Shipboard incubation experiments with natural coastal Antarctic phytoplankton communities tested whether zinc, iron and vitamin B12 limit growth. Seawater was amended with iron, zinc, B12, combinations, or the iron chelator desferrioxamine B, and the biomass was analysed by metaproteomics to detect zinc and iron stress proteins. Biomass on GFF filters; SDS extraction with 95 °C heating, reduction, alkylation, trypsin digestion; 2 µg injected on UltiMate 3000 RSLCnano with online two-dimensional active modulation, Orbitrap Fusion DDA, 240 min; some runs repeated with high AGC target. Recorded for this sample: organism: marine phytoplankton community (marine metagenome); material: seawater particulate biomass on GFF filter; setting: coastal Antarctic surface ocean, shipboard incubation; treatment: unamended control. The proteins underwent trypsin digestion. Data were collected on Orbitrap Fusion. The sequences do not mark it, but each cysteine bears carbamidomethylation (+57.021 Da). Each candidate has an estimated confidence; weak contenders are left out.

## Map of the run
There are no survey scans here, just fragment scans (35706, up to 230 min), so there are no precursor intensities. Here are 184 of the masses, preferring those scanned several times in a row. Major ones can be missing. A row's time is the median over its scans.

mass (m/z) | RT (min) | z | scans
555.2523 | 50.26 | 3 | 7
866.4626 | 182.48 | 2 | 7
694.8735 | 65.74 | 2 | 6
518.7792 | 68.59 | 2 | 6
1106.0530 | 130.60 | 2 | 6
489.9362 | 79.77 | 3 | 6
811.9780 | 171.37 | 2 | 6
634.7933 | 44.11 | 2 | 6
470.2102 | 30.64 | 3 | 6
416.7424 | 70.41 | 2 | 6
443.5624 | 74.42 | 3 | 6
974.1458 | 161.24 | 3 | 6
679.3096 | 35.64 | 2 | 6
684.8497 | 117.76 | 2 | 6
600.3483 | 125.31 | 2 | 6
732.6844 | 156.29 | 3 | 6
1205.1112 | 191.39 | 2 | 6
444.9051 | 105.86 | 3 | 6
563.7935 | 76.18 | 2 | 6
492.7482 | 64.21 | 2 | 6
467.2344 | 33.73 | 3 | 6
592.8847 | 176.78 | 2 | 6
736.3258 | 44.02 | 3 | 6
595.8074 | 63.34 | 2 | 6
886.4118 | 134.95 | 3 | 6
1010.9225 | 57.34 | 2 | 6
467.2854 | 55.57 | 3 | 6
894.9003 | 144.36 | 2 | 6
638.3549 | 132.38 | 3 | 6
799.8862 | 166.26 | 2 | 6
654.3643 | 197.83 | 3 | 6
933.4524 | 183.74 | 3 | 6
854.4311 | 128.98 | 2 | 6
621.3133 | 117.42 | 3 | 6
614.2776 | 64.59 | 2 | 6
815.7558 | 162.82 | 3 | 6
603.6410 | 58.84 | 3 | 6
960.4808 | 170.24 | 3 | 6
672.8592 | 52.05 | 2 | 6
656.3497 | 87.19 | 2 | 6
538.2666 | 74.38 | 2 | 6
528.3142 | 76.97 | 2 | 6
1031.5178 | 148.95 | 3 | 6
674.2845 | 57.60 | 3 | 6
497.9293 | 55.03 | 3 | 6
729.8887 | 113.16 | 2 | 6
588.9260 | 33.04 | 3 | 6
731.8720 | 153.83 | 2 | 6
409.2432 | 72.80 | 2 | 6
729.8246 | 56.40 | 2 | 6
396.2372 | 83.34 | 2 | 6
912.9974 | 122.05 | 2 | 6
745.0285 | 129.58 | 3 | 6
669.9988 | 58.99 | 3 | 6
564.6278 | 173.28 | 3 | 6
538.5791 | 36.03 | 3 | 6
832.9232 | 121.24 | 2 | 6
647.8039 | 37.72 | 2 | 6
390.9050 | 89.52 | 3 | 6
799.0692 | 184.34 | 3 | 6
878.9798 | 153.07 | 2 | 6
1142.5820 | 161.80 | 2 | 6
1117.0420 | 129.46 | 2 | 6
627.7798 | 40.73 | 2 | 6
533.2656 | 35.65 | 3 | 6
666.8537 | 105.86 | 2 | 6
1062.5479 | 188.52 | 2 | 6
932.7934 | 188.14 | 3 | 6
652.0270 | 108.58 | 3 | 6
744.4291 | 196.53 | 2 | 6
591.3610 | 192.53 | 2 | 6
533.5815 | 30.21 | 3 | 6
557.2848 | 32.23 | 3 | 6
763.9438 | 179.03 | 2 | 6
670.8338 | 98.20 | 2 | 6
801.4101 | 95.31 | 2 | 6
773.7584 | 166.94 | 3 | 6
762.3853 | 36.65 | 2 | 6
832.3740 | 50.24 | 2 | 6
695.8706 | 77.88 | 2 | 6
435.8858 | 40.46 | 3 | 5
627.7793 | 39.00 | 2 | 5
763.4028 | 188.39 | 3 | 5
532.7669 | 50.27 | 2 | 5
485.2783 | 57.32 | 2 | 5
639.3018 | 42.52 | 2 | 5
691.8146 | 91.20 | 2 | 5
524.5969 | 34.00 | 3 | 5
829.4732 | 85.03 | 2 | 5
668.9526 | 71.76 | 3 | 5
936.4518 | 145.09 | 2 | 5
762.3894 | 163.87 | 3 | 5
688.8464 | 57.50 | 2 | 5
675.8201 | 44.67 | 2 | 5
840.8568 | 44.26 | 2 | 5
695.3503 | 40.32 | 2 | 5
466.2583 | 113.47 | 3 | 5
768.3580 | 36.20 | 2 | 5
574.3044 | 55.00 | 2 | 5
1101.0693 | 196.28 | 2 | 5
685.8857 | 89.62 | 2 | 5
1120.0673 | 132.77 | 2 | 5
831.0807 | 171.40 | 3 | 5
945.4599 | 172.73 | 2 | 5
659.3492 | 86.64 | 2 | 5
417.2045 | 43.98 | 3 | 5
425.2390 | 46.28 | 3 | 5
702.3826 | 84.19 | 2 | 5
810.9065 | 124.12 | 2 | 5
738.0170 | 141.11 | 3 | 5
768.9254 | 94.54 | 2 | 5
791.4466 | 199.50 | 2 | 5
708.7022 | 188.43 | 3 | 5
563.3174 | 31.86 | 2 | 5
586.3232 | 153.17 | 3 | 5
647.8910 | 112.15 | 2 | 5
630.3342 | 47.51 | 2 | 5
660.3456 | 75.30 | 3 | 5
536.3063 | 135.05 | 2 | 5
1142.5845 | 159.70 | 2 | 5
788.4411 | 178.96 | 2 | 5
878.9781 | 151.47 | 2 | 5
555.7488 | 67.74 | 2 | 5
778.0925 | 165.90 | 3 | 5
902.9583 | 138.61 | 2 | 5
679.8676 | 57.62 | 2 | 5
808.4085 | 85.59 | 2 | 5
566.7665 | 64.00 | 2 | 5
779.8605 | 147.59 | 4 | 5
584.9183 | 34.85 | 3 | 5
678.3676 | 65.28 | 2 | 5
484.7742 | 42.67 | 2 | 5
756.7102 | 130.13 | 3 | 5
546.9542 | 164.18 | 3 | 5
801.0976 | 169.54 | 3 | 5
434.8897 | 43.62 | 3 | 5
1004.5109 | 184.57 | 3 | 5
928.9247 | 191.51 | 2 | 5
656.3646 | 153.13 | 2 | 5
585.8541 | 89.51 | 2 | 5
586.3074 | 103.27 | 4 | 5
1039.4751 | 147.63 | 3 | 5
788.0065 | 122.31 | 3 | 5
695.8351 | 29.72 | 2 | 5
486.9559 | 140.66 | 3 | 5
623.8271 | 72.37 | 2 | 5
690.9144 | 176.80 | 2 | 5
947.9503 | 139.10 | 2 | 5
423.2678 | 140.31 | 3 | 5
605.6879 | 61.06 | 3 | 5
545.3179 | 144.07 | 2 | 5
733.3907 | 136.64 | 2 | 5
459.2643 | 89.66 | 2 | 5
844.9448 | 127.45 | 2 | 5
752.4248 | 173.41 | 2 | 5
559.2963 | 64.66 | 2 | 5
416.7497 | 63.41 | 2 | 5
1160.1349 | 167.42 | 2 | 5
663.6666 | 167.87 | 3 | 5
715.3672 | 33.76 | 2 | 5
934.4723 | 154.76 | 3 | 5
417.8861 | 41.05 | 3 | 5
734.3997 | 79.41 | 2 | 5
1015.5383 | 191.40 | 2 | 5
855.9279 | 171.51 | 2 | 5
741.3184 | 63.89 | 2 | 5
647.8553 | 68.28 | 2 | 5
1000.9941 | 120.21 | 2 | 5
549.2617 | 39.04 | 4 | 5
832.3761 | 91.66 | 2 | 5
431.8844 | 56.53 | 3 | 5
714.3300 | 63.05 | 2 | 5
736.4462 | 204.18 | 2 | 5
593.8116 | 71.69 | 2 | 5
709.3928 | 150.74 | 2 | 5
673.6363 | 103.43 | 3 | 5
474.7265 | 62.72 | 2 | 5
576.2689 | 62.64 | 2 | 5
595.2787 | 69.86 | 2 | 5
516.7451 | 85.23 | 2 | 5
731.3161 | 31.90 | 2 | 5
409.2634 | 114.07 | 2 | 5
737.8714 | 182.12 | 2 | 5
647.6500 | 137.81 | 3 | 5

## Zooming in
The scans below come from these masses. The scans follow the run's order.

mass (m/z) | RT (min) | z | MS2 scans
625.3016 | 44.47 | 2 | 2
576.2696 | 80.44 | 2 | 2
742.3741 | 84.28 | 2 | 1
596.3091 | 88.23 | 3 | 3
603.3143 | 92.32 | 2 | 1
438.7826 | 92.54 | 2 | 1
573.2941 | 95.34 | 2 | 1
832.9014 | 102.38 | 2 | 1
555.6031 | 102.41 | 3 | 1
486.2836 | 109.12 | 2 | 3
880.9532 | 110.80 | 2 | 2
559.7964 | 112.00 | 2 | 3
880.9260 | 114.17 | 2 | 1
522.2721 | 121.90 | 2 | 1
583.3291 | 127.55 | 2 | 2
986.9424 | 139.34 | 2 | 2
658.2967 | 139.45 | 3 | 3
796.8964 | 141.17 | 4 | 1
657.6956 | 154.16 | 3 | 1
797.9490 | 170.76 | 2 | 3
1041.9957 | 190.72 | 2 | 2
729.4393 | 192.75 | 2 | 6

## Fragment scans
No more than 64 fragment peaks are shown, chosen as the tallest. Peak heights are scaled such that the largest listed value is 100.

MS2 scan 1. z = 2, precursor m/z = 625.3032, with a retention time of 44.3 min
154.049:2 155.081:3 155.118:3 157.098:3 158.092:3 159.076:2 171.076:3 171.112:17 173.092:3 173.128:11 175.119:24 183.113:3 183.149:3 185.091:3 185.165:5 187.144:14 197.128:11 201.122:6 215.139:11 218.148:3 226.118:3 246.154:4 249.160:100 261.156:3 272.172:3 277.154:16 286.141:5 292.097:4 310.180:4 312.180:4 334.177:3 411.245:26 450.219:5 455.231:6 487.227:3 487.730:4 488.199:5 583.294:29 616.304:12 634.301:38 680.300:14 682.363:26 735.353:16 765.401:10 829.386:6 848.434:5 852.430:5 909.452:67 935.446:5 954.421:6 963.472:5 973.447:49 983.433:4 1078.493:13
Annotated peaks:
m/z 175.119: y(1) +R
m/z 312.180: y(2) +H
m/z 411.245: y(3) +V
m/z 583.294: y(5) +GD
m/z 682.363: y(6) +V
m/z 973.447: y(9) +GSM(ox)
m/z 487.227: y(9)++
m/z 277.154: b(2) +YI
m/z 334.177: b(3) +G
m/z 158.092: y(1)-NH3
m/z 765.401: y(7)-CH4SO
m/z 852.430: y(8)-CH4SO
m/z 909.452: y(9)-CH4SO
m/z 455.231: y(9)-CH4SO++
m/z 249.160: a(2)
m/z 616.304: p-H2O++
m/z 157.098: int VG
m/z 171.112: int IG
m/z 292.097: int GSM(ox)
m/z 487.730: y(9)++ isotope
Candidate: YIGSM(ox)VGDVHR
Match confidence: 0.99

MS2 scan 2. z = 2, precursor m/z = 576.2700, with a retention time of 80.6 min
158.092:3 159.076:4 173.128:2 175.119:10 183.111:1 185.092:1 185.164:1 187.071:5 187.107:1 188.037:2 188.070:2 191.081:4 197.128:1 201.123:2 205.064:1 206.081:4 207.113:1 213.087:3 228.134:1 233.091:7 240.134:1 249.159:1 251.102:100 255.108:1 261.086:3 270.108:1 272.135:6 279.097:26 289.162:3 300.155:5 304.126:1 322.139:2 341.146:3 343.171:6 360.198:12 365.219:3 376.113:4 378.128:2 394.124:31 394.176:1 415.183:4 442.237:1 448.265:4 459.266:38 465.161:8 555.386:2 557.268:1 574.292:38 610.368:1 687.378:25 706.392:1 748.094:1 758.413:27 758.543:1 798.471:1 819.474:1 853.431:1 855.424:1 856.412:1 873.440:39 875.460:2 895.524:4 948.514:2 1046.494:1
Annotated peaks:
m/z 175.119: y(1) +R
m/z 289.162: y(2) +N
m/z 360.198: y(3) +A
m/z 459.266: y(4) +V
m/z 574.292: y(5) +D
m/z 687.378: y(6) +L
m/z 758.413: y(7) +A
m/z 873.440: y(8) +D
m/z 279.097: b(2) +DY
m/z 394.124: b(3) +D
m/z 465.161: b(4) +A
m/z 158.092: y(1)-NH3
m/z 272.135: y(2)-NH3
m/z 343.171: y(3)-NH3
m/z 442.237: y(4)-NH3
m/z 557.268: y(5)-NH3
m/z 855.424: y(8)-H2O
m/z 856.412: y(8)-NH3
m/z 261.086: b(2)-H2O
m/z 376.113: b(3)-H2O
m/z 251.102: a(2)
m/z 159.076: int DA-CO
m/z 187.071: int DA
m/z 300.155: int DAL
m/z 415.183: int DALD
Candidate: DYDALDVANR
Match confidence: 0.99

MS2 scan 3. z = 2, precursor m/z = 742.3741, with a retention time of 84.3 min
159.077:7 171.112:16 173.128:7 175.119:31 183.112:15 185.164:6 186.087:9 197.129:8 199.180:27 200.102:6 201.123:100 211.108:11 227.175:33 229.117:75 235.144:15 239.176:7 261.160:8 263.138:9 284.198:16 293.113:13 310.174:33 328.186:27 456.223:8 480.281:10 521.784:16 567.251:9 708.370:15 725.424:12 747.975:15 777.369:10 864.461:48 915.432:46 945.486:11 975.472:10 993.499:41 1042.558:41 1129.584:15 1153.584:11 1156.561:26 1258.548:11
Annotated peaks:
m/z 310.174: y(2) +YK
m/z 480.281: y(4) +AV
m/z 708.370: y(6) +NN
m/z 864.461: y(8) +GV
m/z 993.499: y(9) +E
m/z 1156.561: y(10) +Y
m/z 229.117: b(2) +EV
m/z 328.186: b(3) +V
m/z 211.108: b(2)-H2O
m/z 201.123: a(2)
m/z 171.112: int AV
m/z 186.087: int NA
m/z 235.144: int VY-CO
m/z 263.138: int VY
m/z 293.113: int YE
Candidate: EVVYEGVNNAVYK
Match confidence: 0.99

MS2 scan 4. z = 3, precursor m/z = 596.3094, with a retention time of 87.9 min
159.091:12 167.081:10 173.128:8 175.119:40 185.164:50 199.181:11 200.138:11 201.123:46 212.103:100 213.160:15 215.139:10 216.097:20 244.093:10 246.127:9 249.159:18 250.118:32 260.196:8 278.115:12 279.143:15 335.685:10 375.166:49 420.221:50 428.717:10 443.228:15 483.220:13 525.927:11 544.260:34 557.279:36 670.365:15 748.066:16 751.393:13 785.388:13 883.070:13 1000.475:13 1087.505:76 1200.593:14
Annotated peaks:
m/z 175.119: y(1) +R
m/z 420.221: y(4) +GST
m/z 557.279: y(5) +H
m/z 279.143: y(5)++
m/z 670.365: y(6) +L
m/z 335.685: y(6)++
m/z 785.388: y(7) +D
m/z 428.717: y(8)++ +A
m/z 1000.475: y(10) +GS
m/z 1087.505: y(11) +S
m/z 544.260: y(11)++
m/z 1200.593: y(12) +I
m/z 213.160: b(2) +LV
m/z 185.164: a(2)
m/z 173.128: int IS-CO
m/z 201.123: int IS
m/z 212.103: int PN
m/z 216.097: int GSA
m/z 250.118: int NY-CO
m/z 278.115: int NY
m/z 375.166: int PNY
Candidate: LVPNYISGSADLHGSTR
Match confidence: 0.99

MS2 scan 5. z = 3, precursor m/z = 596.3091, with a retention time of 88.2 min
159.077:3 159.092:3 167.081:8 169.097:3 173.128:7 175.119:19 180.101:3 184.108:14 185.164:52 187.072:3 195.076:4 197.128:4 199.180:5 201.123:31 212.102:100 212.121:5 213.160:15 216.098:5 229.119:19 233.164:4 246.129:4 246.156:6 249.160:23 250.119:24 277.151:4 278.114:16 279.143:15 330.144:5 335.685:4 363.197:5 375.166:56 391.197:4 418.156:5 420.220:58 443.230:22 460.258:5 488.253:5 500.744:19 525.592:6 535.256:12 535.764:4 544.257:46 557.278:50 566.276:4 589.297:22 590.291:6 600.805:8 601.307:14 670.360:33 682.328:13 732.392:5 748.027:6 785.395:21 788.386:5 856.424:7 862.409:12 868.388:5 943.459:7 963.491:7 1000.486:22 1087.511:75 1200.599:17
The same precursor as scan 4 and at about the same time. The peaks in common include scan 4's y(5)++, y(6), y(6)++, y(7), y(10), y(11), y(11)++ and y(12).
Annotated peaks:
m/z 175.119: y(1) +R
m/z 363.197: y(3) +ST
m/z 420.220: y(4) +G
m/z 557.278: y(5) +H
m/z 279.143: y(5)++
m/z 670.360: y(6) +L
m/z 335.685: y(6)++
m/z 785.395: y(7) +D
m/z 856.424: y(8) +A
m/z 943.459: y(9) +S
m/z 1000.486: y(10) +G
m/z 500.744: y(10)++
m/z 1087.511: y(11) +S
m/z 544.257: y(11)++
m/z 1200.599: y(12) +I
m/z 600.805: y(12)++
m/z 682.328: y(13)++ +Y
m/z 525.592: y(15)+++ +PN
m/z 213.160: b(2) +LV
m/z 535.256: y(11)-H2O++
m/z 185.164: a(2)
m/z 159.077: int SA
m/z 173.128: int IS-CO
m/z 184.108: int PN-CO
m/z 187.072: int AD
m/z 197.128: int VP
m/z 201.123: int IS
m/z 212.102: int PN
m/z 216.098: int GSA
m/z 229.119: int DL
m/z 250.119: int NY-CO
m/z 278.114: int NY
m/z 375.166: int PNY
m/z 391.197: int NYI
m/z 488.253: int PNYI
Candidate: LVPNYISGSADLHGSTR
Match confidence: 0.99

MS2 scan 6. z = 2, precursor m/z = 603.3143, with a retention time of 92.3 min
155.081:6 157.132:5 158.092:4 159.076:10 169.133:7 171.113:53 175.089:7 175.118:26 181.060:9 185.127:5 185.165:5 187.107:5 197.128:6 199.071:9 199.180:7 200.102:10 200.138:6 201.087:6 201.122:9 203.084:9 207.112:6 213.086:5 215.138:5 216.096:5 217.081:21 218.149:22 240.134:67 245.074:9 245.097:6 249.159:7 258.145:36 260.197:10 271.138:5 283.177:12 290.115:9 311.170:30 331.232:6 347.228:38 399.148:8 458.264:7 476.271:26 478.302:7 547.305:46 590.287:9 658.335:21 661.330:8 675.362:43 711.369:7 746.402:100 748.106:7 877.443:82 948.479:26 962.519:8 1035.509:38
Annotated peaks:
m/z 260.197: y(2) +LK
m/z 347.228: y(3) +S
m/z 476.271: y(4) +E
m/z 547.305: y(5) +A
m/z 675.362: y(6) +Q
m/z 746.402: y(7) +A
m/z 877.443: y(8) +M
m/z 948.479: y(9) +A
m/z 1035.509: y(10) +S
m/z 171.113: b(2) +GL
m/z 258.145: b(3) +S
m/z 458.264: y(4)-H2O
m/z 658.335: y(6)-NH3
m/z 240.134: b(3)-H2O
m/z 311.170: b(4)-H2O
m/z 159.076: int SA
m/z 175.089: int AM-CO
m/z 199.071: int ES-H2O
m/z 200.102: int AQ
m/z 201.087: int AE
m/z 201.122: int LS
m/z 203.084: int AM
m/z 217.081: int ES
m/z 271.138: int AQA
m/z 290.115: int SAM
Candidate: GLSAMAQAESLK
Match confidence: 0.99

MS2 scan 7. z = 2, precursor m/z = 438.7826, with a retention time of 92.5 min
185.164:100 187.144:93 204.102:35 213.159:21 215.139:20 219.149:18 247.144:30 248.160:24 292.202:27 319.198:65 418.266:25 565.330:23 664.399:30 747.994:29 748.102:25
Annotated peaks:
m/z 248.160: y(2) +TK
m/z 319.198: y(3) +A
m/z 418.266: y(4) +V
m/z 565.330: y(5) +F
m/z 664.399: y(6) +V
m/z 213.159: b(2) +VL
m/z 185.164: a(2)
m/z 219.149: int VF-CO
m/z 247.144: int VF
Candidate: VLVFVATK
Match confidence: 0.99

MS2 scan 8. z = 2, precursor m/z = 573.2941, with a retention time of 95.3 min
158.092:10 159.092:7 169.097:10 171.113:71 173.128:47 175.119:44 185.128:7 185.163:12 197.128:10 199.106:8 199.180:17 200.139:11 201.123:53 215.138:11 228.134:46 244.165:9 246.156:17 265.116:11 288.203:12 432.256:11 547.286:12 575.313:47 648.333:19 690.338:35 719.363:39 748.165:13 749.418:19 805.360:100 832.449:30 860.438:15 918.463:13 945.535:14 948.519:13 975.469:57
Annotated peaks:
m/z 175.119: y(1) +R
m/z 246.156: y(2) +A
m/z 575.313: y(5) +TLD
m/z 690.338: y(6) +D
m/z 805.360: y(7) +D
m/z 918.463: y(8) +L
m/z 975.469: y(9) +G
m/z 171.113: b(2) +GL
m/z 228.134: b(3) +G
m/z 158.092: y(1)-NH3
m/z 200.139: a(3)
m/z 197.128: int TL-H2O
m/z 215.138: int TL
Candidate: GLGLDDTLDAR
Match confidence: 0.99

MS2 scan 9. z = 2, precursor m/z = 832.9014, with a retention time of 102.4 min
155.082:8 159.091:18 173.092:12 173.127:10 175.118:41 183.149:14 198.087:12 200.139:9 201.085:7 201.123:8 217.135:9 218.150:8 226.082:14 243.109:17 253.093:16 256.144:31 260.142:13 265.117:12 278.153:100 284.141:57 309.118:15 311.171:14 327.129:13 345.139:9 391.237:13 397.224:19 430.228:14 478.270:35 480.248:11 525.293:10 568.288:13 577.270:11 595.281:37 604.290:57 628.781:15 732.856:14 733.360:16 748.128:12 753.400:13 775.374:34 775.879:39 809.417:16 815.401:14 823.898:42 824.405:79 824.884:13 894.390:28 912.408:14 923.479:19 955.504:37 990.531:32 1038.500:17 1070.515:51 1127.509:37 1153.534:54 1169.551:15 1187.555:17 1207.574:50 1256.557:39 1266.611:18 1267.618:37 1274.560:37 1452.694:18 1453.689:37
Annotated peaks:
m/z 278.153: y(2) +MK
m/z 391.237: y(3) +I
m/z 478.270: y(4) +S
m/z 753.400: y(6) +FQ
m/z 955.504: y(8) +TT
m/z 1070.515: y(9) +D
m/z 1207.574: y(10) +H
m/z 604.290: y(10)++
m/z 732.856: y(13)++ +SGI
m/z 201.085: b(2) +EA
m/z 345.139: b(4) +SG
m/z 595.281: b(6) +IH
m/z 912.408: b(9) +DTT
m/z 1274.560: b(12) +FQS
m/z 260.142: y(2)-H2O
m/z 327.129: b(4)-H2O
m/z 577.270: b(6)-H2O
m/z 894.390: b(9)-H2O
m/z 1256.557: b(12)-H2O
m/z 628.781: b(12)-H2O++
m/z 173.092: a(2)
m/z 823.898: p-H2O++
m/z 173.127: int SI-CO
m/z 201.123: int SI
m/z 253.093: int HD
m/z 733.360: y(13)++ isotope
m/z 824.405: p-H2O++ isotope
Candidate: EASGIHDTTFQSIMK
Match confidence: 0.99

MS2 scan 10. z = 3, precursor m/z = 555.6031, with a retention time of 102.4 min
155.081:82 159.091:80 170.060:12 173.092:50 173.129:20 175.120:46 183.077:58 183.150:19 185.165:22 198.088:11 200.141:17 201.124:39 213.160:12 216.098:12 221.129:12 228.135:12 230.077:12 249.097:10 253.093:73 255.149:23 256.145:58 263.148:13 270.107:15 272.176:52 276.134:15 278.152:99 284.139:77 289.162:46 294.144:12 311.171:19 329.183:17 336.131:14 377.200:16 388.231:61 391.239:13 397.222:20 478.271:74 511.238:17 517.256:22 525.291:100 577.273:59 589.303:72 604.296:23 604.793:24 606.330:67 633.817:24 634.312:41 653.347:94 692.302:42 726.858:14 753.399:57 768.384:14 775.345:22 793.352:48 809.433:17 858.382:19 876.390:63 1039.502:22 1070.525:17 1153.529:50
Same neutral mass as scan 9, at another charge and at about the same time. The peaks in common include scan 9's y(2), y(3), y(4), y(6), y(9) and y(10)++.
Annotated peaks:
m/z 278.152: y(2) +MK
m/z 391.239: y(3) +I
m/z 478.271: y(4) +S
m/z 606.330: y(5) +Q
m/z 753.399: y(6) +F
m/z 377.200: y(6)++
m/z 1070.525: y(9) +DTT
m/z 604.296: y(10)++ +H
m/z 768.384: y(14)++
m/z 589.303: y(5)-NH3
m/z 183.077: b(2)-H2O
m/z 270.107: b(3)-H2O
m/z 577.273: b(6)-H2O
m/z 692.302: b(7)-H2O
m/z 793.352: b(8)-H2O
m/z 173.092: a(2)
m/z 198.088: int ASG-H2O
m/z 216.098: int ASG
m/z 311.171: int QSI-H2O
m/z 329.183: int QSI
m/z 604.793: y(10)++ isotope
Candidate: EASGIHDTTFQSIMK
Match confidence: 0.99

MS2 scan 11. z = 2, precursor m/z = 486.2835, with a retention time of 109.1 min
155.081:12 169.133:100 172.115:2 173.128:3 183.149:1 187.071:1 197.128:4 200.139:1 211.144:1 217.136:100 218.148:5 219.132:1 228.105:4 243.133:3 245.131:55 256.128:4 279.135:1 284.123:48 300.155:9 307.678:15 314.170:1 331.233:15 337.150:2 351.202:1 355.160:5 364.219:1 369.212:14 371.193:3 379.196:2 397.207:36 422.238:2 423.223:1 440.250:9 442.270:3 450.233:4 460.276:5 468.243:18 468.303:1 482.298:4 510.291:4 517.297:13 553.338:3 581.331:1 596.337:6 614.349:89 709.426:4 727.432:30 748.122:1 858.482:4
Annotated peaks:
m/z 218.148: y(2) +AK
m/z 331.233: y(3) +L
m/z 460.276: y(4) +E
m/z 517.297: y(5) +G
m/z 614.349: y(6) +P
m/z 307.678: y(6)++
m/z 727.432: y(7) +L
m/z 364.219: y(7)++
m/z 858.482: y(8) +M
m/z 245.131: b(2) +LM
m/z 200.139: y(2)-H2O
m/z 442.270: y(4)-H2O
m/z 596.337: y(6)-H2O
m/z 709.426: y(7)-H2O
m/z 217.136: a(2)
m/z 155.081: int PG
m/z 183.149: int LP-CO
m/z 187.071: int GE
m/z 211.144: int LP
m/z 243.133: int EL
m/z 284.123: int PGE
m/z 300.155: int GEL
m/z 314.170: int ELA
m/z 371.193: int GELA
m/z 397.207: int LPGE
m/z 468.243: int PGELA
Candidate: LMLPGELAK
Match confidence: 0.99

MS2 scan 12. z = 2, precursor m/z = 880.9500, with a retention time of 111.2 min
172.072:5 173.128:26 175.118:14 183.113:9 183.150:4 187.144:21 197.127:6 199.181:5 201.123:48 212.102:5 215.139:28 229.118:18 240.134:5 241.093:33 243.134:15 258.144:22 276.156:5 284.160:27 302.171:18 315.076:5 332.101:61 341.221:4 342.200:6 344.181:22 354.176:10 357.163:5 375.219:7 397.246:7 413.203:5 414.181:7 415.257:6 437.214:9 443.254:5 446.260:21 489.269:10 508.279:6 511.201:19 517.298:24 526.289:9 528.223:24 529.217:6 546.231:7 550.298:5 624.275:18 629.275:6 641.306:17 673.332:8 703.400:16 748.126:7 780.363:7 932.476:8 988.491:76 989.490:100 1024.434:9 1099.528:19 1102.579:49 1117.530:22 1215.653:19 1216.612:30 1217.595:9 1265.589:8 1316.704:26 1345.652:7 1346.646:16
Annotated peaks:
m/z 276.156: y(2) +EK
m/z 375.219: y(3) +V
m/z 446.260: y(4) +A
m/z 517.298: y(5) +A
m/z 703.400: y(7) +SV
m/z 932.476: y(10) +GGD
m/z 989.490: y(11) +G
m/z 1102.579: y(12) +I
m/z 1215.653: y(13) +I
m/z 1316.704: y(14) +T
m/z 172.072: b(2) +NG
m/z 332.101: b(3) +C
m/z 546.231: b(5) +IT
m/z 258.144: y(2)-H2O
m/z 315.076: b(3)-NH3
m/z 528.223: b(5)-H2O
m/z 641.306: b(6)-H2O
m/z 341.221: int IIGG
Candidate: NGCITIIGGGDSVAAVEK
Match confidence: 0.99
Likely co-fragmented peptide: TVTLEVEPSDSIENVK/2 at m/z 880.45, with b(2) 201.123, b(3) 302.171, b(4) 415.257, y(4) 489.269, y(9) 988.491, y(10) 1117.530, y(11) 1216.612, y(12) 1345.652

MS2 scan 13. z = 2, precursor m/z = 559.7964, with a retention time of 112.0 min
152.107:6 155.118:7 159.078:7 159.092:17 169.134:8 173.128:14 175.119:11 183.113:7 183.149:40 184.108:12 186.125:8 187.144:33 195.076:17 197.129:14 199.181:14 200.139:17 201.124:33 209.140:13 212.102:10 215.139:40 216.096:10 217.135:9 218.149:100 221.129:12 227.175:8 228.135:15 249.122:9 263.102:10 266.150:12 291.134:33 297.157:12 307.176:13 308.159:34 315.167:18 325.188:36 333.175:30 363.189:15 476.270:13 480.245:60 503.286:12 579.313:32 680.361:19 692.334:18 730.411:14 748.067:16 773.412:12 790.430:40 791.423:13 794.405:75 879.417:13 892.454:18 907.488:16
Annotated peaks:
m/z 218.149: y(2) +AK
m/z 333.175: y(3) +D
m/z 480.245: y(4) +F
m/z 579.313: y(5) +V
m/z 680.361: y(6) +T
m/z 794.405: y(7) +N
m/z 907.488: y(8) +I
m/z 212.102: b(2) +NP
m/z 325.188: b(3) +I
m/z 200.139: y(2)-H2O
m/z 201.124: y(2)-NH3
m/z 315.167: y(3)-H2O
m/z 195.076: b(2)-NH3
m/z 307.176: b(3)-H2O
m/z 308.159: b(3)-NH3
m/z 184.108: a(2)
m/z 216.096: int NT
m/z 228.135: int IN
m/z 263.102: int FD
Candidate: NPINTVFDAK
Match confidence: 0.50
Other contenders: NPLNTVFDAK (0.50)

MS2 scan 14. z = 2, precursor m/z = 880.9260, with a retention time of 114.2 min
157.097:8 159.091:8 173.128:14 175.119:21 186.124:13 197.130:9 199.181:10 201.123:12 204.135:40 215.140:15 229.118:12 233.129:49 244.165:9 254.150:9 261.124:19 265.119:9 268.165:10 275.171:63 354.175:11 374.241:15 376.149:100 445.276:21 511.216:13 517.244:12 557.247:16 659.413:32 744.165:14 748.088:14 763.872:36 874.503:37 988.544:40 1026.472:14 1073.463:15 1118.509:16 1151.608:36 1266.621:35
Annotated peaks:
m/z 204.135: y(2) +GK
m/z 275.171: y(3) +A
m/z 374.241: y(4) +V
m/z 445.276: y(5) +A
m/z 659.413: y(7) +TL
m/z 874.503: y(10) +GGT
m/z 988.544: y(11) +N
m/z 1151.608: y(12) +Y
m/z 1266.621: y(13) +D
m/z 763.872: y(15)++ +PY
m/z 186.124: y(2)-H2O
m/z 197.130: int TL-H2O
m/z 215.140: int TL
m/z 233.129: int PY-CO
m/z 261.124: int PY
m/z 376.149: int PYD
Candidate: FSPYDYNGGTTLAVAGK
Match confidence: 0.99

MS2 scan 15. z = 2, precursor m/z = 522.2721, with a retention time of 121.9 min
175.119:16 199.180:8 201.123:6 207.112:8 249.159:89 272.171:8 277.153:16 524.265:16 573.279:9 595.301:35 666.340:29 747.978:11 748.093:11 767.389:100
Annotated peaks:
m/z 175.119: y(1) +R
m/z 524.265: y(4) +AMF
m/z 595.301: y(5) +A
m/z 666.340: y(6) +A
m/z 767.389: y(7) +T
m/z 277.153: b(2) +YL
m/z 249.159: a(2)
Candidate: YLTAAAMFR
Match confidence: 0.99

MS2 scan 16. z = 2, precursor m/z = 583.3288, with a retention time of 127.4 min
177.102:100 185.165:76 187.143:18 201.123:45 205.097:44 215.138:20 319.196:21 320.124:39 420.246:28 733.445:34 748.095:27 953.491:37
Annotated peaks:
m/z 319.196: y(3) +TAK
m/z 420.246: y(4) +T
m/z 733.445: y(7) +TIV
m/z 205.097: b(2) +GF
m/z 320.124: b(3) +D
m/z 201.123: y(2)-NH3
m/z 177.102: a(2)
m/z 187.143: int IT-CO
m/z 215.138: int IT
Candidate: GFDITIVTTAK
Match confidence: 0.99

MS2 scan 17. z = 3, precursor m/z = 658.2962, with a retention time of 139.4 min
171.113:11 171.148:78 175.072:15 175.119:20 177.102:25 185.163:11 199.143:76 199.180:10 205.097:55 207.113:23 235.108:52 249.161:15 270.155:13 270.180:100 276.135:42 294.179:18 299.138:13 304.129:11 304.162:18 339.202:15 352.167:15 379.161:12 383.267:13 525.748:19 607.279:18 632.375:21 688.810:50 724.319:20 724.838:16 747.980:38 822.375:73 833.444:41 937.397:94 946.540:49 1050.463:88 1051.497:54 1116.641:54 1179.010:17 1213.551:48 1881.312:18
Annotated peaks:
m/z 175.119: y(1) +R
m/z 304.162: y(2) +E
m/z 822.375: y(6)
m/z 937.397: y(7) +D
m/z 525.748: y(8)++ +L
m/z 1213.551: y(9) +Y
m/z 607.279: y(9)++
m/z 688.810: y(10)++ +Y
m/z 175.072: b(2) +SS
m/z 379.161: b(4) +FG
m/z 352.167: y(5)-H2O++
m/z 304.129: b(3)-H2O
m/z 276.135: int GFA
Candidate: SSFGFAYYLDTCKEER
Match confidence: 0.99

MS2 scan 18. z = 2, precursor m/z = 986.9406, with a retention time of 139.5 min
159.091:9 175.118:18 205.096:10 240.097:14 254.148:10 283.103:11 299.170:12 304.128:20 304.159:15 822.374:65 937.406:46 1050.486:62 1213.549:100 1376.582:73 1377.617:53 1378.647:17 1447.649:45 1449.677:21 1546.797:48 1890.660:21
Same neutral mass as scan 17, at another charge and at about the same time. Recurring here: scan 17's y(1), y(2), y(6), y(7) and y(9).
Annotated peaks:
m/z 175.118: y(1) +R
m/z 304.159: y(2) +E
m/z 822.374: y(6)
m/z 937.406: y(7) +D
m/z 1050.486: y(8) +L
m/z 1213.549: y(9) +Y
m/z 1447.649: y(11) +AY
m/z 304.128: b(3)-H2O
m/z 205.096: int FG
Candidate: SSFGFAYYLDTCKEER
Match confidence: 0.90

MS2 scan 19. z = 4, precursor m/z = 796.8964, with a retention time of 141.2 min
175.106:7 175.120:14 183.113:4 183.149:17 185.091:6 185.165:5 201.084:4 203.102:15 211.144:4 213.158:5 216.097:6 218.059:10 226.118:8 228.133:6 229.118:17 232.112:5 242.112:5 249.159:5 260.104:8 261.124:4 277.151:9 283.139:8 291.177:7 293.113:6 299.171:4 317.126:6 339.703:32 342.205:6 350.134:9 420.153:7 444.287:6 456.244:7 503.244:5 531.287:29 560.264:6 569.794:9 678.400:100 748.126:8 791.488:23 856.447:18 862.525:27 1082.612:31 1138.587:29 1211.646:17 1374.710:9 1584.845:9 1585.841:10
Annotated peaks:
m/z 175.120: y(1) +R
m/z 444.287: y(4) +AVV
m/z 291.177: y(5)++ +H
m/z 678.400: y(6) +P
m/z 339.703: y(6)++
m/z 791.488: y(7) +L
m/z 862.525: y(8) +A
m/z 1082.612: y(10) +GY
m/z 1211.646: y(11) +E
m/z 1374.710: y(12) +Y
m/z 1584.845: y(14) +PI
m/z 203.102: b(2) +TT
m/z 420.153: b(4) +GC
m/z 1138.587: y(21)-H2O++
m/z 185.091: b(2)-H2O
m/z 242.112: b(3)-H2O
m/z 175.106: a(2)
m/z 183.149: int PI-CO
m/z 185.165: int VL-CO
m/z 211.144: int PI
m/z 213.158: int VL
m/z 218.059: int GC
m/z 229.118: int LD
m/z 232.112: int CV-CO
m/z 249.159: int IY-CO
m/z 260.104: int CV
m/z 277.151: int IY
m/z 293.113: int YE
m/z 317.126: int GCV
m/z 350.134: int YEG
m/z 503.244: int PIYE
m/z 1585.841: y(14) isotope
Candidate: TTGCVLDSGDGVTHTVPIYEGYALPHAVVR
Match confidence: 0.90

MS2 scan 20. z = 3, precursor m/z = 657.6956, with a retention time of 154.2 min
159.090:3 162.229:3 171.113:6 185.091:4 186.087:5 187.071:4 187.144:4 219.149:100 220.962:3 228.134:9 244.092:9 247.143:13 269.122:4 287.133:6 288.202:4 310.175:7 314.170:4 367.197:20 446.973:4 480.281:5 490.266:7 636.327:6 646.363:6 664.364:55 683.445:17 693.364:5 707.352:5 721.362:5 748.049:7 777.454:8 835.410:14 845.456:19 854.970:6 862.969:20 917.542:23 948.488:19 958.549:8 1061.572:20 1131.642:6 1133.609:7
Annotated peaks:
m/z 310.175: y(2) +YK
m/z 367.197: y(3) +G
m/z 480.281: y(4) +L
m/z 664.364: y(6) +PS
m/z 777.454: y(7) +L
m/z 1133.609: y(10) +DQL
m/z 862.969: y(16)++
m/z 247.143: b(2) +FV
m/z 646.363: y(6)-H2O
m/z 219.149: a(2)
m/z 171.113: int GL
m/z 185.091: int PS
m/z 228.134: int IN
m/z 244.092: int DQ
Candidate: FVGGLINHDQLLPSLGYK
Match confidence: 0.90

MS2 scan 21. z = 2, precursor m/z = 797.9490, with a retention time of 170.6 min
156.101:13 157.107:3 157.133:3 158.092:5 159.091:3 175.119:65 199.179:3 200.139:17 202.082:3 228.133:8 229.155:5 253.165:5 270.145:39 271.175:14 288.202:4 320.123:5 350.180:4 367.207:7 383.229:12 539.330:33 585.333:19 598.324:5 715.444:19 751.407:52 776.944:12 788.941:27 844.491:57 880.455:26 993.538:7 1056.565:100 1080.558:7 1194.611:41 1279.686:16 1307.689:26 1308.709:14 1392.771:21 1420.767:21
Annotated peaks:
m/z 175.119: y(1) +R
m/z 288.202: y(2) +I
m/z 715.444: y(6)
m/z 844.491: y(7) +E
m/z 1056.565: y(9) +PD
m/z 156.101: b(1) +(ac)-I
m/z 270.145: b(2) +N
m/z 383.229: b(3) +I
m/z 539.330: b(4) +R
m/z 751.407: b(6) +PD
m/z 880.455: b(7) +E
m/z 993.538: b(8) +I
m/z 1080.558: b(9) +S
m/z 1194.611: b(10) +N
m/z 1307.689: b(11) +I
m/z 1420.767: b(12) +I
m/z 157.107: y(1)-H2O
m/z 158.092: y(1)-NH3
m/z 271.175: y(2)-NH3
m/z 585.333: y(5)-NH3
m/z 598.324: y(10)-NH3++
m/z 1308.709: y(11)-NH3
m/z 367.207: b(6)-H2O++
m/z 788.941: p-H2O++
m/z 200.139: int NI-CO
m/z 202.082: int SN
m/z 228.133: int NI
Candidate: (ac)-INIRPDEISNIIR
Match confidence: 0.99

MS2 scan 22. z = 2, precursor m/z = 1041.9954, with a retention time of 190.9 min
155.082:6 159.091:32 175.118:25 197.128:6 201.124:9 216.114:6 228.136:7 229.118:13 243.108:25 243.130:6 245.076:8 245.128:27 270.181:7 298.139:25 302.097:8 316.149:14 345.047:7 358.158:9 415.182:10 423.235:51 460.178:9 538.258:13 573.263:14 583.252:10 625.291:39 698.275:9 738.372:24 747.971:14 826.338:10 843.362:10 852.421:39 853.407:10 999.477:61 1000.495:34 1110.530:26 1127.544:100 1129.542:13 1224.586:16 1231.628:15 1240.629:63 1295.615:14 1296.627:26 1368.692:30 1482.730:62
Annotated peaks:
m/z 175.118: y(1) +R
m/z 423.235: y(3) +FT
m/z 538.258: y(4) +D
m/z 625.291: y(5) +S
m/z 738.372: y(6) +L
m/z 852.421: y(7) +N
m/z 999.477: y(8) +F
m/z 1127.544: y(9) +Q
m/z 1240.629: y(10) +I
m/z 1368.692: y(11) +Q
m/z 1482.730: y(12) +N
m/z 229.118: b(2) +LD
m/z 358.158: b(3) +E
m/z 415.182: b(4) +G
m/z 843.362: b(7) +WNQ
m/z 1110.530: y(9)-NH3
m/z 583.252: b(5)-H2O
m/z 698.275: b(6)-NH3
m/z 826.338: b(7)-NH3
m/z 201.124: a(2)
m/z 228.136: int NL
m/z 243.108: int NQ
m/z 245.076: int DE
m/z 298.139: int LSD-H2O
m/z 302.097: int DEG
m/z 316.149: int LSD
m/z 159.091: W immonium
Candidate: LDEGWNQIQFNLSDFTR
Match confidence: 0.99

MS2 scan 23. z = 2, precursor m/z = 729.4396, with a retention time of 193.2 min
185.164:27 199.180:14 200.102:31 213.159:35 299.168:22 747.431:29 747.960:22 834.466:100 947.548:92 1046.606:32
Annotated peaks:
m/z 747.431: y(7)
m/z 834.466: y(8) +S
m/z 947.548: y(9) +I
m/z 1046.606: y(10) +V
m/z 213.159: b(2) +LV
m/z 185.164: a(2)
m/z 200.102: int AQ
m/z 299.168: int VAQ
Candidate: LVAQVISSLTASLR
Match confidence: 0.90

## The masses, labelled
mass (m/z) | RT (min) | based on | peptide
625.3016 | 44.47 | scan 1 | YIGSM(ox)VGDVHR
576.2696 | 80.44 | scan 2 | DYDALDVANR
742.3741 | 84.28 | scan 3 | EVVYEGVNNAVYK
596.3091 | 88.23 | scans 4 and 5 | LVPNYISGSADLHGSTR
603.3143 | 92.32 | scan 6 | GLSAMAQAESLK
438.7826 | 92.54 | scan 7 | VLVFVATK
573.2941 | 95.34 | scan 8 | GLGLDDTLDAR
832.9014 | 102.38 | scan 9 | EASGIHDTTFQSIMK
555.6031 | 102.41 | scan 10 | EASGIHDTTFQSIMK
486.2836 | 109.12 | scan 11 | LMLPGELAK
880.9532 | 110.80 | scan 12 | NGCITIIGGGDSVAAVEK
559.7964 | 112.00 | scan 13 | NPINTVFDAK (I or L uncertain)
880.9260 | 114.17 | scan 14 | FSPYDYNGGTTLAVAGK
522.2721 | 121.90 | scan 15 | YLTAAAMFR
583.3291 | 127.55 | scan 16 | GFDITIVTTAK
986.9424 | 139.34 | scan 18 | SSFGFAYYLDTCKEER
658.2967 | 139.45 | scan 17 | SSFGFAYYLDTCKEER
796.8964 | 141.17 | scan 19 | TTGCVLDSGDGVTHTVPIYEGYALPHAVVR
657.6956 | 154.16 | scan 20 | FVGGLINHDQLLPSLGYK
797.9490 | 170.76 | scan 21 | (ac)-INIRPDEISNIIR
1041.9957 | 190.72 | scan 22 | LDEGWNQIQFNLSDFTR
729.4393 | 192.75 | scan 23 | LVAQVISSLTASLR